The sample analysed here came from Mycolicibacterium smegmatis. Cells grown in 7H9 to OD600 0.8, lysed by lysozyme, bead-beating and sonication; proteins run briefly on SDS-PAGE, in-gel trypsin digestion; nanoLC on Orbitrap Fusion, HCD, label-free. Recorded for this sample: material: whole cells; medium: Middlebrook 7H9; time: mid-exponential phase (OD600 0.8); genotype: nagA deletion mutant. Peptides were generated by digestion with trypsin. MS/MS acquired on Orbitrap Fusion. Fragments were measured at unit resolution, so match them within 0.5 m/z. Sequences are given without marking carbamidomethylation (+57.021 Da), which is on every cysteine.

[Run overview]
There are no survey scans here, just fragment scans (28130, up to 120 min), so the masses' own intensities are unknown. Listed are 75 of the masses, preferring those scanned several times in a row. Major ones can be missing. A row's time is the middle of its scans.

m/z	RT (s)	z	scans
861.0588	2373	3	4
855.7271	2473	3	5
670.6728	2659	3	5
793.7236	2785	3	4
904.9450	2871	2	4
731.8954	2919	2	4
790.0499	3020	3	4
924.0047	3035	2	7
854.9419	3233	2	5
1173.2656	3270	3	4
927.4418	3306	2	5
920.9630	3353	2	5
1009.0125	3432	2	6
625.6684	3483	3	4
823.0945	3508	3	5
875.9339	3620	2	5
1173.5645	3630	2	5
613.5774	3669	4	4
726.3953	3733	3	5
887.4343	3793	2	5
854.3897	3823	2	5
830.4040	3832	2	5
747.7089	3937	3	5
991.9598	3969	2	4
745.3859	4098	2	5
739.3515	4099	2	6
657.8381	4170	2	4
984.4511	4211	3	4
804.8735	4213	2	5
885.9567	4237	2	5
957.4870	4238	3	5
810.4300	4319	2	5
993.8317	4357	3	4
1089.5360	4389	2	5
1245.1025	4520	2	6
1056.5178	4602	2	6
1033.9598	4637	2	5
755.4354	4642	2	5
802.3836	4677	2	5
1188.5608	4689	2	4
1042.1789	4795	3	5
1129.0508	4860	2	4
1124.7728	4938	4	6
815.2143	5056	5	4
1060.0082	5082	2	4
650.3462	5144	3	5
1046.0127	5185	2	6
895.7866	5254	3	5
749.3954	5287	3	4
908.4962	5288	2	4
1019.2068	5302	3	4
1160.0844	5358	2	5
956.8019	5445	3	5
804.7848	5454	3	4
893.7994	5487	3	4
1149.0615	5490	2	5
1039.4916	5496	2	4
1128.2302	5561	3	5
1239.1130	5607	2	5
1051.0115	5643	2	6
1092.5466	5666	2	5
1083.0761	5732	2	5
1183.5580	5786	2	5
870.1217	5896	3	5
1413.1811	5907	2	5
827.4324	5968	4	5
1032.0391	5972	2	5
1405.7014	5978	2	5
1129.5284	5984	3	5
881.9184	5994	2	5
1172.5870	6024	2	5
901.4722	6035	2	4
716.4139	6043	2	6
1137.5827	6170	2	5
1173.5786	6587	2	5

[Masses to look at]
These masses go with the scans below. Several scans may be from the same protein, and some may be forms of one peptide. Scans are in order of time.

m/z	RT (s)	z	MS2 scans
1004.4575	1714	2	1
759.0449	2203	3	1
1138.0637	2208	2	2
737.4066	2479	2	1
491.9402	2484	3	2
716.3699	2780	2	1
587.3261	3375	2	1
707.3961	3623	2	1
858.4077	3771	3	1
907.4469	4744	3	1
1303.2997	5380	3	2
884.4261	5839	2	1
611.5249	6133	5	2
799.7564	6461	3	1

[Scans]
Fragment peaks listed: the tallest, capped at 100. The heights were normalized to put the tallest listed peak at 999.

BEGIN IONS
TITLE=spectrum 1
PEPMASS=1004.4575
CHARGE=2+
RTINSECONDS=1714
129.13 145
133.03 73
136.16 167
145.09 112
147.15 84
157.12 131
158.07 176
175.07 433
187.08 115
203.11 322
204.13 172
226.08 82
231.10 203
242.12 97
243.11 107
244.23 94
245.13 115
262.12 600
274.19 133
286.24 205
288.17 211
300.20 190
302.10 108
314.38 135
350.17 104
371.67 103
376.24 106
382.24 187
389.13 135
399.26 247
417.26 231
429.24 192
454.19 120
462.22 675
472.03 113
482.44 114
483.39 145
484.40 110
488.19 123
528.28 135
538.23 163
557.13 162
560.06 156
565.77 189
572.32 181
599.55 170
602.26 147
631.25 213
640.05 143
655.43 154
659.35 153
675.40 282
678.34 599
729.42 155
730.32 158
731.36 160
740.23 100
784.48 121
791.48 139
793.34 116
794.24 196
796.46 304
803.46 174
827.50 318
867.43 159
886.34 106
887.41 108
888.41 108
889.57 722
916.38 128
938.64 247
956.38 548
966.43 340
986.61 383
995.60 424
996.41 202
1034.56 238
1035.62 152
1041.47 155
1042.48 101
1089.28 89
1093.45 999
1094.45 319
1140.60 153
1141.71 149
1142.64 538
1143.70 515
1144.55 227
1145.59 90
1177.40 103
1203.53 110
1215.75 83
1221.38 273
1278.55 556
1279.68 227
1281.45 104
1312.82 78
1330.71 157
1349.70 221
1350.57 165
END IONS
ID: MVGELEAGKHYDTDAESR (prob. 99%)
Source protein: Protein translocase subunit SecA 2 (secA2, A0QYG9)
Interpreted peaks:
immonium Y 136.16
y1-H2O 157.12
y1-NH3 158.07
y1 175.07
a2 203.11
b2 231.10
y2-NH3 245.13
y2 262.12
b3 288.17
a4 389.13
b4 417.26
y4 462.22
b6 659.35
y12++ 675.40
y6 678.34
b7 730.32
y7 793.34
y14++ 796.46
y16++ 889.57
y8 956.38
precursor-H2O++ 995.60
b10-H2O 1034.56
b10-H2O M+1 1035.62
y9 1093.45
y9 M+1 1094.45
y10-H2O 1203.53
y11 1278.55
y11 M+1 1279.68
b12-H2O 1312.82
b12 1330.71
y12 1349.70
y12 M+1 1350.57

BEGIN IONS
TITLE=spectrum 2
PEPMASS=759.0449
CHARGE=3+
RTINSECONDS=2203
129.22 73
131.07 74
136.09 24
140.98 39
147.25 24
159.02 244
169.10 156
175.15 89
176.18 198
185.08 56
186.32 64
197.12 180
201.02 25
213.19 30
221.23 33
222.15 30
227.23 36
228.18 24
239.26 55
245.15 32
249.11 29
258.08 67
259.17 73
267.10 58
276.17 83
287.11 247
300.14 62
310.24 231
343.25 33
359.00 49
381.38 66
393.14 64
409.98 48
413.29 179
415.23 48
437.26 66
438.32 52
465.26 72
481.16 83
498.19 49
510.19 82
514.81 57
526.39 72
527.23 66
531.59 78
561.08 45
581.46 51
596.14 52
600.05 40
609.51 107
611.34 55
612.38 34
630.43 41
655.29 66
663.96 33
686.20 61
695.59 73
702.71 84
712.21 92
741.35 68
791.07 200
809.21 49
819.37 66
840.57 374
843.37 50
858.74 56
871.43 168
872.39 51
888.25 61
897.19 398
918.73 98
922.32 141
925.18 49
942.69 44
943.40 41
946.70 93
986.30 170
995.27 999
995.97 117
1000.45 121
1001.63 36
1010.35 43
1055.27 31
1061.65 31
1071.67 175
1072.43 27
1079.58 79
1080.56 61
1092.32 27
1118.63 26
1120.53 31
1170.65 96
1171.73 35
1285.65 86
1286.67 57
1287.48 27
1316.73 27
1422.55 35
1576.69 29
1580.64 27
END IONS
ID: TGQPVLVGTHDVAESEELHEK (prob. 99%)
Source protein: Protein translocase subunit SecA 2 (secA2, A0QYG9)
Interpreted peaks:
a2 131.07
y1 147.25
b2 159.02
y2 276.17
b3 287.11
y3 413.29
b5-H2O 465.26
y4 526.39
y5 655.29
b7 695.59
b14++ or y12-H2O++ 702.71
y12++ 712.21
y14++ 791.07
y15++ 840.57
y7 871.43
y7 M+1 872.39
y16++ 897.19
y17++ 946.70
y18-H2O++ 986.30
y18++ 995.27
y8 1000.45
y8 M+1 1001.63
y9 1071.67
y10 1170.65
y10 M+1 1171.73
y11 1285.65
y11 M+1 1286.67
y12 1422.55
y14 1580.64

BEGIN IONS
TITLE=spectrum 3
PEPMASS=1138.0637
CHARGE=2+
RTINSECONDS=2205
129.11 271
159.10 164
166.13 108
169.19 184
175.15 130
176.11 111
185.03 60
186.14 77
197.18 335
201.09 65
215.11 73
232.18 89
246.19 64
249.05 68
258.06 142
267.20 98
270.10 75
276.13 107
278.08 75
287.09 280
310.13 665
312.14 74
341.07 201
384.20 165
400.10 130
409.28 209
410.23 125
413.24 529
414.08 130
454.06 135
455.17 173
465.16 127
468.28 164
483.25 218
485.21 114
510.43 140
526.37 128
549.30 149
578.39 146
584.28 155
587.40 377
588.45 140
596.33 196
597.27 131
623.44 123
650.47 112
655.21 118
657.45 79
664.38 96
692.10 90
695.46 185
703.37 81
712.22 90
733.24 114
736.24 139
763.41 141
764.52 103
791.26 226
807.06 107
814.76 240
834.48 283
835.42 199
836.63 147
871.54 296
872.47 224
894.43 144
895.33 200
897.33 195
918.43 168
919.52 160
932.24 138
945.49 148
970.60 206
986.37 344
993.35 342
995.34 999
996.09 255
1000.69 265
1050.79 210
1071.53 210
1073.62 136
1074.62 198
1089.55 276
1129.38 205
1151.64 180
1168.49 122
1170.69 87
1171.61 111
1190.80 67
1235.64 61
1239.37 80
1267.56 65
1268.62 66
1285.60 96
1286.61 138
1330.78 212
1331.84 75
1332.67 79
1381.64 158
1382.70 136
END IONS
The same neutral mass as scan 2, at another charge and at about the same time. Recurring here: that scan's y3, y4, y5, y7, y9, y10, y11 and y18++.
ID: TGQPVLVGTHDVAESEELHEK (prob. 99%)
Source protein: Protein translocase subunit SecA 2 (secA2, A0QYG9)
Interpreted peaks:
y1-H2O 129.11
b2 159.10
b3-NH3 270.10
y2 276.13
b3 287.09
b4 384.20
y3 413.24
y3 M+1 414.08
b5-H2O 465.16
b5 483.25
y4 526.37
b6-H2O 578.39
b6 596.33
y5 655.21
b7 695.46
y7 871.54
y18-H2O++ 986.37
y18++ 995.34
y8 or b19++ 1000.69
y9 1071.53
precursor-H2O++ 1129.38
y10 1170.69
y11-H2O 1267.56
y11-NH3 1268.62
y11 1285.60

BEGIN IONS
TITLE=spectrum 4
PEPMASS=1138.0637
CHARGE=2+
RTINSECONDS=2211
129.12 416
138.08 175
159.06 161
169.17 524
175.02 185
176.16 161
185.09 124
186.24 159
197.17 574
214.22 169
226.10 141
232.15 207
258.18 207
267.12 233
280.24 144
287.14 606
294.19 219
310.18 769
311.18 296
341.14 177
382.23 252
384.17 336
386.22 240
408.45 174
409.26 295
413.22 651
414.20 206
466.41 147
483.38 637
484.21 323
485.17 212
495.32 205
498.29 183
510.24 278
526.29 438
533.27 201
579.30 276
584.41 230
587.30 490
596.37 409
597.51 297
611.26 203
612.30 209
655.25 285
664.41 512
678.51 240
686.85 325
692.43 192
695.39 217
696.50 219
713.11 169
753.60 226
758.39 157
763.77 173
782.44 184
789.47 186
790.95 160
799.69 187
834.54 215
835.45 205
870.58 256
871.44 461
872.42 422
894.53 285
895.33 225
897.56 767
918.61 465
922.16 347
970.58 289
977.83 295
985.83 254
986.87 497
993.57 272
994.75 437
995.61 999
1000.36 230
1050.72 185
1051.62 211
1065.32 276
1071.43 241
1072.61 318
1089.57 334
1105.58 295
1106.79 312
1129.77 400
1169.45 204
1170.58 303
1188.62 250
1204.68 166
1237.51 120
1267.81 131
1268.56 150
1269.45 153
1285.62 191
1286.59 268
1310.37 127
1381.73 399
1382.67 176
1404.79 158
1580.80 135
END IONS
The same precursor as scan 3 and at about the same time. Shared peaks include that scan's b7, y3, y4, y5, y7, y9, y10 and y11.
ID: TGQPVLVGTHDVAESEELHEK (prob. 99%)
Source protein: Protein translocase subunit SecA 2 (secA2, A0QYG9)
Interpreted peaks:
y1-H2O 129.12
b2 159.06
y2-H2O 258.18
b3 287.14
b4 384.17
y3 413.22
y3 M+1 414.20
b5 483.38
y4 526.29
b6-NH3 579.30
b6 596.37
y5 655.25
b7 695.39
y14++ 790.95
y7 871.44
y9 1071.43
b11 1105.58
y10 1170.58
b12 1204.68
y11-NH3 1268.56
y11 1285.62
b14 1404.79
y14 1580.80

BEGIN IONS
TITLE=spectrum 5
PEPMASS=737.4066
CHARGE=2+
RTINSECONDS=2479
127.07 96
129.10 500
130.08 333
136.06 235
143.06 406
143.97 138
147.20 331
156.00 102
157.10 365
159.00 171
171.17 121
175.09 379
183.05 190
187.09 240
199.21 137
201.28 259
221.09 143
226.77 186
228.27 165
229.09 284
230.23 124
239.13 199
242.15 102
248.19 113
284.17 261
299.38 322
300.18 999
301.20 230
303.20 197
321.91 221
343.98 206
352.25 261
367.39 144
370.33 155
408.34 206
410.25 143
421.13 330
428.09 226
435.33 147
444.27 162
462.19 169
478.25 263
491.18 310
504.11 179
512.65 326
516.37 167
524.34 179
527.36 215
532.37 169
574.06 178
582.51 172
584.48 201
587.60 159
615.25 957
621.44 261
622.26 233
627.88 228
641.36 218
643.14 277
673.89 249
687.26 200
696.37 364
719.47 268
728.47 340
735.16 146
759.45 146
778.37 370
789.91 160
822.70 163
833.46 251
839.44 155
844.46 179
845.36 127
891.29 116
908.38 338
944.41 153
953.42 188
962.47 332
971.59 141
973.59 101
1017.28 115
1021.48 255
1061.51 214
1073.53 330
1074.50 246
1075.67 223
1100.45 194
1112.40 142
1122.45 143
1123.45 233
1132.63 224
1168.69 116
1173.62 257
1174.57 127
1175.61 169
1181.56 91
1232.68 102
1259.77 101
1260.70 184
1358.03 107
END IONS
ID: IDAIVEHIAEVHK (prob. 99%)
Source protein: Protein translocase subunit SecA 2 (secA2, A0QYG9)
Interpreted peaks:
y1-H2O 129.10
y1 147.20
b2 229.09
y2 284.17
b3 300.18
b6 641.36
y6 696.37
precursor-H2O++ 728.47
b7 778.37
y7 833.46
y8 962.47
y9 1061.51
b10-H2O 1073.53
b10-H2O M+1 1074.50

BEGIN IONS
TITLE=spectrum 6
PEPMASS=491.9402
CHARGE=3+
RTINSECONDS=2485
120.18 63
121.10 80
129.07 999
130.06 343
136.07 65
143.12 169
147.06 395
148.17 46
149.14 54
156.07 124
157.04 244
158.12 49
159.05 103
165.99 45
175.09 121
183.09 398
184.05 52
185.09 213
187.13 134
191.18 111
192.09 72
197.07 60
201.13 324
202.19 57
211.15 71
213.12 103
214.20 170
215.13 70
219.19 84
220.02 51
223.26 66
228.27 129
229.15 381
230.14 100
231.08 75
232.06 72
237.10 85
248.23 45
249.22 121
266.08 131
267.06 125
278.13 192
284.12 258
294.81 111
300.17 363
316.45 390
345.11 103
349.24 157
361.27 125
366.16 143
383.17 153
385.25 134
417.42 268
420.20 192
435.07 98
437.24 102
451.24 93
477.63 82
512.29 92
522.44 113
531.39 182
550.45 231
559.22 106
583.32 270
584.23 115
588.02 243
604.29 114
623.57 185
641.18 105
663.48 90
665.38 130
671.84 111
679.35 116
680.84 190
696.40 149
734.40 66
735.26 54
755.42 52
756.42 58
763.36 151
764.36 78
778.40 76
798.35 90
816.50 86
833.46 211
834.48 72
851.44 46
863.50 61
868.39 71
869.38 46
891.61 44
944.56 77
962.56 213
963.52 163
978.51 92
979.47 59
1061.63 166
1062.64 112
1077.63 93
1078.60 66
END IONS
The same neutral mass as scan 5, at another charge and at about the same time. The peaks in common include scan 5's b2, b3, b7, y1, y2, y6, y7 and y9.
ID: IDAIVEHIAEVHK (prob. 99%)
Source protein: Protein translocase subunit SecA 2 (secA2, A0QYG9)
Interpreted peaks:
y1-H2O 129.07
y1 147.06
a2 201.13
b2-H2O 211.15
b2 229.15
y2 284.12
b3 300.17
y3 383.17
a4 385.25
y7++ 417.42
y4 or b5 512.29
y9++ 531.39
y5 583.32
y5 M+1 584.23
y10++ 588.02
y11++ 623.57
y6-NH3 679.35
y12++ 680.84
y6 696.40
b7 778.40
y7-NH3 816.50
y7 833.46
y7 M+1 834.48
b8 891.61
y8 or b9 962.56
y9 1061.63
y9 M+1 1062.64

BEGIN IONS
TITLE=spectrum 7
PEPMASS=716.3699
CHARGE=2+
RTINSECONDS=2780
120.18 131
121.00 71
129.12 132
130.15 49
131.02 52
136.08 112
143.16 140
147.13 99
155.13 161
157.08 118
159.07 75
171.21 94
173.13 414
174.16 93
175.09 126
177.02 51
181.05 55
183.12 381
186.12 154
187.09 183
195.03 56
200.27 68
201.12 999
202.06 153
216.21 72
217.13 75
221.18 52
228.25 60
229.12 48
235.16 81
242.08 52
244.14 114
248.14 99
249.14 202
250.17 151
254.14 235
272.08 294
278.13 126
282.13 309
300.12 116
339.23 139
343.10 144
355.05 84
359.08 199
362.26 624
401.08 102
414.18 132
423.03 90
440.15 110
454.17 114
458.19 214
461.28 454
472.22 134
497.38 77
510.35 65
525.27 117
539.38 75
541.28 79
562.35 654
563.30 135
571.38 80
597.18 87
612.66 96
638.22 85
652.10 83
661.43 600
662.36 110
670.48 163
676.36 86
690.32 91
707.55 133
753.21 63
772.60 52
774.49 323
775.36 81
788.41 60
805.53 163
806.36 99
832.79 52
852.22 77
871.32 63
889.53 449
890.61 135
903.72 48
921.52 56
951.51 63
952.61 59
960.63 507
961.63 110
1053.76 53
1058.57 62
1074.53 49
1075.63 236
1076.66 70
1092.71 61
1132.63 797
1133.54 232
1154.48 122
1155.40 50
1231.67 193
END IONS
ID: EAVGDADIVTVGGTK (prob. 99%)
Source protein: L-threonine aldolase (MSMEI_4344, I7GDH3)
Interpreted peaks:
y1-H2O 129.12
y1 147.13
a2 173.13
b2-H2O 183.12
b2 201.12
y2 248.14
b3-H2O 282.13
b3 300.12
b4-H2O 339.23
y4 362.26
b5-H2O 454.17
y5 461.28
b5 472.22
b6-H2O 525.27
y6 562.35
y6 M+1 563.30
y14++ 652.10
y7 661.43
y7 M+1 662.36
precursor-H2O++ 707.55
y8 774.49
y8 M+1 775.36
y9 889.53
y9 M+1 890.61
y10 960.63
y10 M+1 961.63
y11-NH3 1058.57
y11 1075.63
y11 M+1 1076.66
y12 1132.63
y12 M+1 1133.54
y13 1231.67

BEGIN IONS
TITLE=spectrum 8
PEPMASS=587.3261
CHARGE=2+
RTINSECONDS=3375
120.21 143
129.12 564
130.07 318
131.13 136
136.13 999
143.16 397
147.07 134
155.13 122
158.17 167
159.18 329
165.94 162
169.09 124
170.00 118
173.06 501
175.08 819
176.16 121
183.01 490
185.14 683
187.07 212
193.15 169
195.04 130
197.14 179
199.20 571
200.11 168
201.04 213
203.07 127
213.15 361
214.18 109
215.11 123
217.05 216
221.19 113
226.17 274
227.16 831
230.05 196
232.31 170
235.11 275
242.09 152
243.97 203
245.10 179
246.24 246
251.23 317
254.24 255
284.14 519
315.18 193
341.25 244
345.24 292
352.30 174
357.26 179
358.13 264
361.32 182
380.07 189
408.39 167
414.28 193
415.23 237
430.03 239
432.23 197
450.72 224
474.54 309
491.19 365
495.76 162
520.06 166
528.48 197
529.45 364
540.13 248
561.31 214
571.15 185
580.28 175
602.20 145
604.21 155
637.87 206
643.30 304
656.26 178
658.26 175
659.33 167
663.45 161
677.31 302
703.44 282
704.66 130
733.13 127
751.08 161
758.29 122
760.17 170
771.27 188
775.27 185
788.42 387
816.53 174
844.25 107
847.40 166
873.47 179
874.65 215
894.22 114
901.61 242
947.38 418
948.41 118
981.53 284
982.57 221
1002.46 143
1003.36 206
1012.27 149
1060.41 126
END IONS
ID: LIMLYHLDR (prob. 99%)
Source protein: Protein translocase subunit SecA 2 (secA2, A0QYG9)
Interpreted peaks:
immonium Y 136.13
y1 175.08
a2 199.20
b2 227.16
y5++ 352.30
b3 358.13
y7++ 474.54
y4 540.13
y5 703.44
b6 771.27
y6 816.53
y7 947.38
y7 M+1 948.41
b8-H2O 981.53
b8-H2O M+1 982.57
y8 1060.41

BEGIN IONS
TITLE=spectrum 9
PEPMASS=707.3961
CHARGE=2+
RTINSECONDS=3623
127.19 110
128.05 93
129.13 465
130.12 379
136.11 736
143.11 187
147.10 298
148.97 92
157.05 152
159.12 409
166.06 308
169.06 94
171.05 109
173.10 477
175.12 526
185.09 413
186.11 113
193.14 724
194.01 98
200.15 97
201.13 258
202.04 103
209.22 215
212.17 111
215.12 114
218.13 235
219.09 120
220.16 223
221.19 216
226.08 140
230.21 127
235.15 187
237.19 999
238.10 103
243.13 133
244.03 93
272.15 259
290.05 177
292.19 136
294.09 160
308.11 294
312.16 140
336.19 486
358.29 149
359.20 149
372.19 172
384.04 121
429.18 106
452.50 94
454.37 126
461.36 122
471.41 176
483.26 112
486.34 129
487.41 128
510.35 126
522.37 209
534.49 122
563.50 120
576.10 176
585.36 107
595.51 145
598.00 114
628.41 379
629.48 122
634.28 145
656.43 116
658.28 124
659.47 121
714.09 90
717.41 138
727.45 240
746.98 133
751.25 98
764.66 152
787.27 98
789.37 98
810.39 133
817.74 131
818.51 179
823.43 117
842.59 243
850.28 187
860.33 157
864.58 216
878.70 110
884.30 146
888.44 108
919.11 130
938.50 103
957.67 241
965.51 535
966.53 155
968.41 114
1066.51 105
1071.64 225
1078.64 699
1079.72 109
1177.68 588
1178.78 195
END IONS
ID: VHVITINDYLAR (prob. 99%)
Source protein: Protein translocase subunit SecA 2 (secA2, A0QYG9)
Interpreted peaks:
immonium Y 136.11
y1 175.12
a2 209.22
b2 237.19
b3 336.19
y3 359.20
y8++ 483.26
y4 or a5 522.37
y6 751.25
y8 965.51
y8 M+1 966.53
y9 1078.64
y9 M+1 1079.72
y10 1177.68
y10 M+1 1178.78

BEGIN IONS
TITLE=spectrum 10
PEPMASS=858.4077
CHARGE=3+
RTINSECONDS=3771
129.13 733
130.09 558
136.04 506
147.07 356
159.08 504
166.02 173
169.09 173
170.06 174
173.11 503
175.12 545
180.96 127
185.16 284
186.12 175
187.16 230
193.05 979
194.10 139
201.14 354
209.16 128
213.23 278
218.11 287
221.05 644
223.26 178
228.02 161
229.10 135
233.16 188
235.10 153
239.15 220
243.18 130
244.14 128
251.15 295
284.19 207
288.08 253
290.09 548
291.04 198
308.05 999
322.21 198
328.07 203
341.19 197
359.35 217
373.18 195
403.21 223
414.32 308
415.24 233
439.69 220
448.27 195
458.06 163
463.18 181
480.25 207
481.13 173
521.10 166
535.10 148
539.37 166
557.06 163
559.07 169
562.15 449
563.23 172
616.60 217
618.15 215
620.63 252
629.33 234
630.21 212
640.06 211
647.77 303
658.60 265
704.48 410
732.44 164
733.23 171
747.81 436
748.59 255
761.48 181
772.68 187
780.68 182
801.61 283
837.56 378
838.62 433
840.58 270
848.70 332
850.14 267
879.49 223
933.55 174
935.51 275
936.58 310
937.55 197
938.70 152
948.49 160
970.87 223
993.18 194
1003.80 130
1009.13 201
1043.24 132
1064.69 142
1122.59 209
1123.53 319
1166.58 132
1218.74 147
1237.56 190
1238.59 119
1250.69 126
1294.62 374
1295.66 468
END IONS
ID: FAPSIMGSSVFAGLMDEDEMLAVR (prob. 90%)
Source protein: N-carbamoyl-L-amino acid amidohydrolase (MSMEG_0819, A0QQN5)
Interpreted peaks:
y1 175.12
b2-H2O 201.14
b4 403.21
b6-H2O 629.33
b7 704.48
y15++ 848.70
y17++ 935.51
b19++ 993.18

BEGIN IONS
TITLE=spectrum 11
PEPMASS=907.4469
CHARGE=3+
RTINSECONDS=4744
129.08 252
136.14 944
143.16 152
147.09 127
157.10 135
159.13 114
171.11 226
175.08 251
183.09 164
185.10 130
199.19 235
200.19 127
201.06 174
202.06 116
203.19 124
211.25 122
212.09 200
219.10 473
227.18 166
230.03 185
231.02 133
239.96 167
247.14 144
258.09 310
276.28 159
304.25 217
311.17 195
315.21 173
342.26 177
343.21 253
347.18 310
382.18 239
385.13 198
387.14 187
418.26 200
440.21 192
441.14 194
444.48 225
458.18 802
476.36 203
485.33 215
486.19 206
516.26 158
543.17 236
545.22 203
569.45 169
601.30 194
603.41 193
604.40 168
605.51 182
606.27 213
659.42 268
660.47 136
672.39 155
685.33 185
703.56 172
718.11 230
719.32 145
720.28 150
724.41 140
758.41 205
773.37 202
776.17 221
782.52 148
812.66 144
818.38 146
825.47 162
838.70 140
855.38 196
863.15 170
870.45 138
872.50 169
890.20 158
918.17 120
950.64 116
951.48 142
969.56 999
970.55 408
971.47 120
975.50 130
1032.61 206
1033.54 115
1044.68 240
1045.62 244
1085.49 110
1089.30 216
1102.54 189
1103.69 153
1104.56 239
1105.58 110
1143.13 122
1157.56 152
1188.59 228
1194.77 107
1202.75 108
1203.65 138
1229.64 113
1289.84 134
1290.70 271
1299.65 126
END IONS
ID: VASVEDVGVGGVDDTTSYPNVAVAAAEK (prob. 99%)
Source protein: D-erythrulose-4-phosphate isomerase 2 (derI2, A0R757)
Interpreted peaks:
y1-H2O 129.08
immonium Y 136.14
a2 143.16
y1 147.09
b2 171.11
b3 258.09
y2 276.28
y3 347.18
y4 418.26
b6 601.30
y7 659.42
y7 M+1 660.47
a7 672.39
y8 758.41
y9 872.50
y10-H2O 951.48
y10 969.56
b14 1299.65

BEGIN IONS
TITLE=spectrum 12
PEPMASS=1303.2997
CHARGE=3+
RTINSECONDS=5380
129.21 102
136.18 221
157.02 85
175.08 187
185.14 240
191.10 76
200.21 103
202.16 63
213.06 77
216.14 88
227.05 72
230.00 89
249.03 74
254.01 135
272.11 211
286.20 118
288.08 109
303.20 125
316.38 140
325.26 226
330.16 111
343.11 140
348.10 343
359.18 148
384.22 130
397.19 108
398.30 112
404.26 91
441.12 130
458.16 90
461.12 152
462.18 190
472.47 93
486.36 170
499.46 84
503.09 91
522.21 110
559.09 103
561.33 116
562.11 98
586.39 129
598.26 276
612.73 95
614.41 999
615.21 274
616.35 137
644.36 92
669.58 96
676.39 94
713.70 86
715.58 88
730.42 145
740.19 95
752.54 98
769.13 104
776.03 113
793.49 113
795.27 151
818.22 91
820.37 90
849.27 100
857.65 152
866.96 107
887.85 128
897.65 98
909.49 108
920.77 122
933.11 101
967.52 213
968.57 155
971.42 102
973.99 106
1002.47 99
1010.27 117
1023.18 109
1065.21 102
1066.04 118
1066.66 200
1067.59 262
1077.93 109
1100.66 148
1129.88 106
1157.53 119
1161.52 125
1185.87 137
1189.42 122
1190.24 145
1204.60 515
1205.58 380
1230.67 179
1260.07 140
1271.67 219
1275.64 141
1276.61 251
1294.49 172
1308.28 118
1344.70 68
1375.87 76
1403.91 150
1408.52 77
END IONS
ID: PSSAFASDNAAPAHPNVLDAITAANTGAAPSYGADPITQR (prob. 90%)
Source protein: L-threonine aldolase (MSMEI_4344, I7GDH3)
Interpreted peaks:
immonium Y 136.18
y1 175.08
b2 185.14
b3 272.11
y2-NH3 286.20
y2 303.20
b4 343.11
y3 404.26
b6 561.33
y5 614.41
y5 M+1 615.21
b17++ 818.22
y8 857.65
b20++ 967.52
b11-NH3 or y9-H2O 1002.47
y11 1204.60
y11 M+1 1205.58
y12 1275.64
y14 1403.91

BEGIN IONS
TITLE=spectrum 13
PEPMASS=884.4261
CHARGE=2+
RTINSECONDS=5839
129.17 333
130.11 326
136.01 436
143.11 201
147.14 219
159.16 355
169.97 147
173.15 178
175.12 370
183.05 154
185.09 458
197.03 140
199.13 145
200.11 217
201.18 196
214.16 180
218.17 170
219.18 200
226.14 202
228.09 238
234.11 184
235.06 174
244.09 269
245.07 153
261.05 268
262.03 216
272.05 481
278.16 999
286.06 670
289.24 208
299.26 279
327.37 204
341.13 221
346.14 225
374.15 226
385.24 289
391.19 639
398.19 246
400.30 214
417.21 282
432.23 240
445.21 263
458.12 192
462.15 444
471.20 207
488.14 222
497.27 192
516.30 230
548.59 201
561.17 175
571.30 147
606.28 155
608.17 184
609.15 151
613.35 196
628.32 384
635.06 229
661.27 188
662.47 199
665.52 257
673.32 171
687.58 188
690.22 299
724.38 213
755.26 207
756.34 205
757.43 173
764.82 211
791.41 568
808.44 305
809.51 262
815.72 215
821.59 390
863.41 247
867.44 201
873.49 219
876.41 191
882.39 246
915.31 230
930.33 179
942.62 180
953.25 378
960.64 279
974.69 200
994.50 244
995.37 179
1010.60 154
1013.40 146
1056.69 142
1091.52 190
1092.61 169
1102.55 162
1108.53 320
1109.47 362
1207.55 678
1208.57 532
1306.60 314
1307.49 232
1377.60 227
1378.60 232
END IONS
ID: YNLAVVNWFNEEGGR (prob. 99%)
Source protein: N-carbamoyl-L-amino acid amidohydrolase (MSMEG_0819, A0QQN5)
Interpreted peaks:
immonium W 159.16
y1 175.12
y2-H2O 214.16
b2-NH3 261.05
b2 278.16
y3 289.24
b3-NH3 374.15
b3 391.19
b4-NH3 445.21
b4 462.15
b5 561.17
y6 661.27
y7 808.44
b8 960.64
y8 994.50
y8 M+1 995.37
y9 1108.53
y10 1207.55
y10 M+1 1208.57
y11 1306.60
y11 M+1 1307.49
y12 1377.60
y12 M+1 1378.60

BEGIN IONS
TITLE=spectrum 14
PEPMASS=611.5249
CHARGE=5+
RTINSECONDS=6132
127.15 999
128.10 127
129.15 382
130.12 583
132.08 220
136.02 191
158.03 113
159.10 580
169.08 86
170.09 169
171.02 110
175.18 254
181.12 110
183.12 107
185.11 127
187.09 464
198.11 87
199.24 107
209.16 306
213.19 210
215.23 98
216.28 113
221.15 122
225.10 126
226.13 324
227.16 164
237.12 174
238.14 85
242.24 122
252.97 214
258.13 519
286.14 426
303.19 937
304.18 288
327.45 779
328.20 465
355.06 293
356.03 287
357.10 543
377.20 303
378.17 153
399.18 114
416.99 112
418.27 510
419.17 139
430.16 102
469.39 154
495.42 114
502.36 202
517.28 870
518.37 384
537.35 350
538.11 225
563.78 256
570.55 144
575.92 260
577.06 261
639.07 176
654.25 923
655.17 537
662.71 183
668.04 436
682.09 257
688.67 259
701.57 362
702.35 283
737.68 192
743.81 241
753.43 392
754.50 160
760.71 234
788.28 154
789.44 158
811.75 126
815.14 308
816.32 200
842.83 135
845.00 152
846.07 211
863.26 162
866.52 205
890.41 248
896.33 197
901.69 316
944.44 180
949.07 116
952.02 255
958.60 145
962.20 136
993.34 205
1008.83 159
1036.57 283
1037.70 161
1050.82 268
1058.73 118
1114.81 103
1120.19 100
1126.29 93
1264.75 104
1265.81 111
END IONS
ID: VWTPQTIKDFIDHAHDLGLLVHVDGAR (prob. 99%)
Source protein: L-threonine aldolase (MSMEI_4344, I7GDH3)
Interpreted peaks:
immonium W 159.10
y1 175.18
a2 258.13
b2 286.14
y3 303.19
y7++ 377.20
y4 418.27
y4 M+1 419.17
y5 517.28
y5 M+1 518.37
y15+++ 537.35
y6 654.25
y13++ 701.57
y7 753.43
y7 M+1 754.50
y22+++ 815.14
y16++ 863.26
y8 866.52
y18++ 993.34
y10 1036.57
y10 M+1 1037.70
y19++ 1050.82
y20++ 1114.81
y12 1264.75

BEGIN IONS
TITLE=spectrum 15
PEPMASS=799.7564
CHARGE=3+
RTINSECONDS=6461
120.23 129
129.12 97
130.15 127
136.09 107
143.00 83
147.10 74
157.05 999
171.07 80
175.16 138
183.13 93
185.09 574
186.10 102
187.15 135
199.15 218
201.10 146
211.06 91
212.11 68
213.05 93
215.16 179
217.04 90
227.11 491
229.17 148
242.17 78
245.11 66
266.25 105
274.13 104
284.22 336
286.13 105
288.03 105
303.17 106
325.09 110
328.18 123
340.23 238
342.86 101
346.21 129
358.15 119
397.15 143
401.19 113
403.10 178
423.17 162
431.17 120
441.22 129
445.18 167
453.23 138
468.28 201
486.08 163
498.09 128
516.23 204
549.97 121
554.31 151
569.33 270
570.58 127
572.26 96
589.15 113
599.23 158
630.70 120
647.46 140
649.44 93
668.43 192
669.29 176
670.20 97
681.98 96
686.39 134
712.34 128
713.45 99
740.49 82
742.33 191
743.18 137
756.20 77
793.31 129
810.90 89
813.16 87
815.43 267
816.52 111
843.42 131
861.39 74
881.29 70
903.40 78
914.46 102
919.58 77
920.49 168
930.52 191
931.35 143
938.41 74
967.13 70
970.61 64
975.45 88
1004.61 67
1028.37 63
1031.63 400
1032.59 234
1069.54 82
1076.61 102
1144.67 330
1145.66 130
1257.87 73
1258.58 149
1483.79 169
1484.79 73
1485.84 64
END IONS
ID: AIIGDDDLTPEILTDFVTALHK (prob. 99%)
Source protein: ATPase (MSMEG_3596, A0QYB1)
Interpreted peaks:
immonium F 120.23
y1-H2O 129.12
y1 147.10
a2 157.05
b2 185.09
y3++ 199.15
y2 284.22
y3 397.15
y4 468.28
y5 569.33
y6 668.43
y13++ 742.33
y7 815.43
y7 M+1 816.52
b9 914.46
y8 930.52
y8 M+1 931.35
y9 1031.63
y9 M+1 1032.59
y10 1144.67
y10 M+1 1145.66
y11 1257.87
y13 1483.79
y13 M+1 1484.79

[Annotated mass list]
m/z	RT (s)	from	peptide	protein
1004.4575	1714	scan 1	MVGELEAGKHYDTDAESR	secA2
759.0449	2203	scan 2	TGQPVLVGTHDVAESEELHEK	secA2
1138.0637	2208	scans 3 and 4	TGQPVLVGTHDVAESEELHEK	secA2
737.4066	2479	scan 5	IDAIVEHIAEVHK	secA2
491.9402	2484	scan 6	IDAIVEHIAEVHK	secA2
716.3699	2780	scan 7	EAVGDADIVTVGGTK	L-threonine aldolase (I7GDH3)
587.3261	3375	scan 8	LIMLYHLDR	secA2
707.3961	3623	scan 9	VHVITINDYLAR	secA2
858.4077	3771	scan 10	FAPSIMGSSVFAGLMDEDEMLAVR	N-carbamoyl-L-amino acid amidohydrolase (A0QQN5)
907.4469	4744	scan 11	VASVEDVGVGGVDDTTSYPNVAVAAAEK	derI2
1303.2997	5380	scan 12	PSSAFASDNAAPAHPNVLDAITAANTGAAPSYGADPITQR	L-threonine aldolase (I7GDH3)
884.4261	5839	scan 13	YNLAVVNWFNEEGGR	N-carbamoyl-L-amino acid amidohydrolase (A0QQN5)
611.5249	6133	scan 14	VWTPQTIKDFIDHAHDLGLLVHVDGAR	L-threonine aldolase (I7GDH3)
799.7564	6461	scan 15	AIIGDDDLTPEILTDFVTALHK	ATPase (A0QYB1)

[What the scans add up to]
- Scans 1, 2, 3, 4, 5, 6, 8 and 9: 5 peptides of Protein translocase subunit SecA 2 (secA2, A0QYG9). These scans cover residues 133-144, 248-265, 424-457 and 675-683 of its 784 residues.
- Scans 7, 12 and 14: 3 peptides of L-threonine aldolase (MSMEI_4344, I7GDH3). These scans cover residues 5-44, 152-178 and 192-206 of its 341 residues.
- Scans 10 and 13: 2 peptides of N-carbamoyl-L-amino acid amidohydrolase (MSMEG_0819, A0QQN5). These scans cover residues 120-158 of its 419 residues.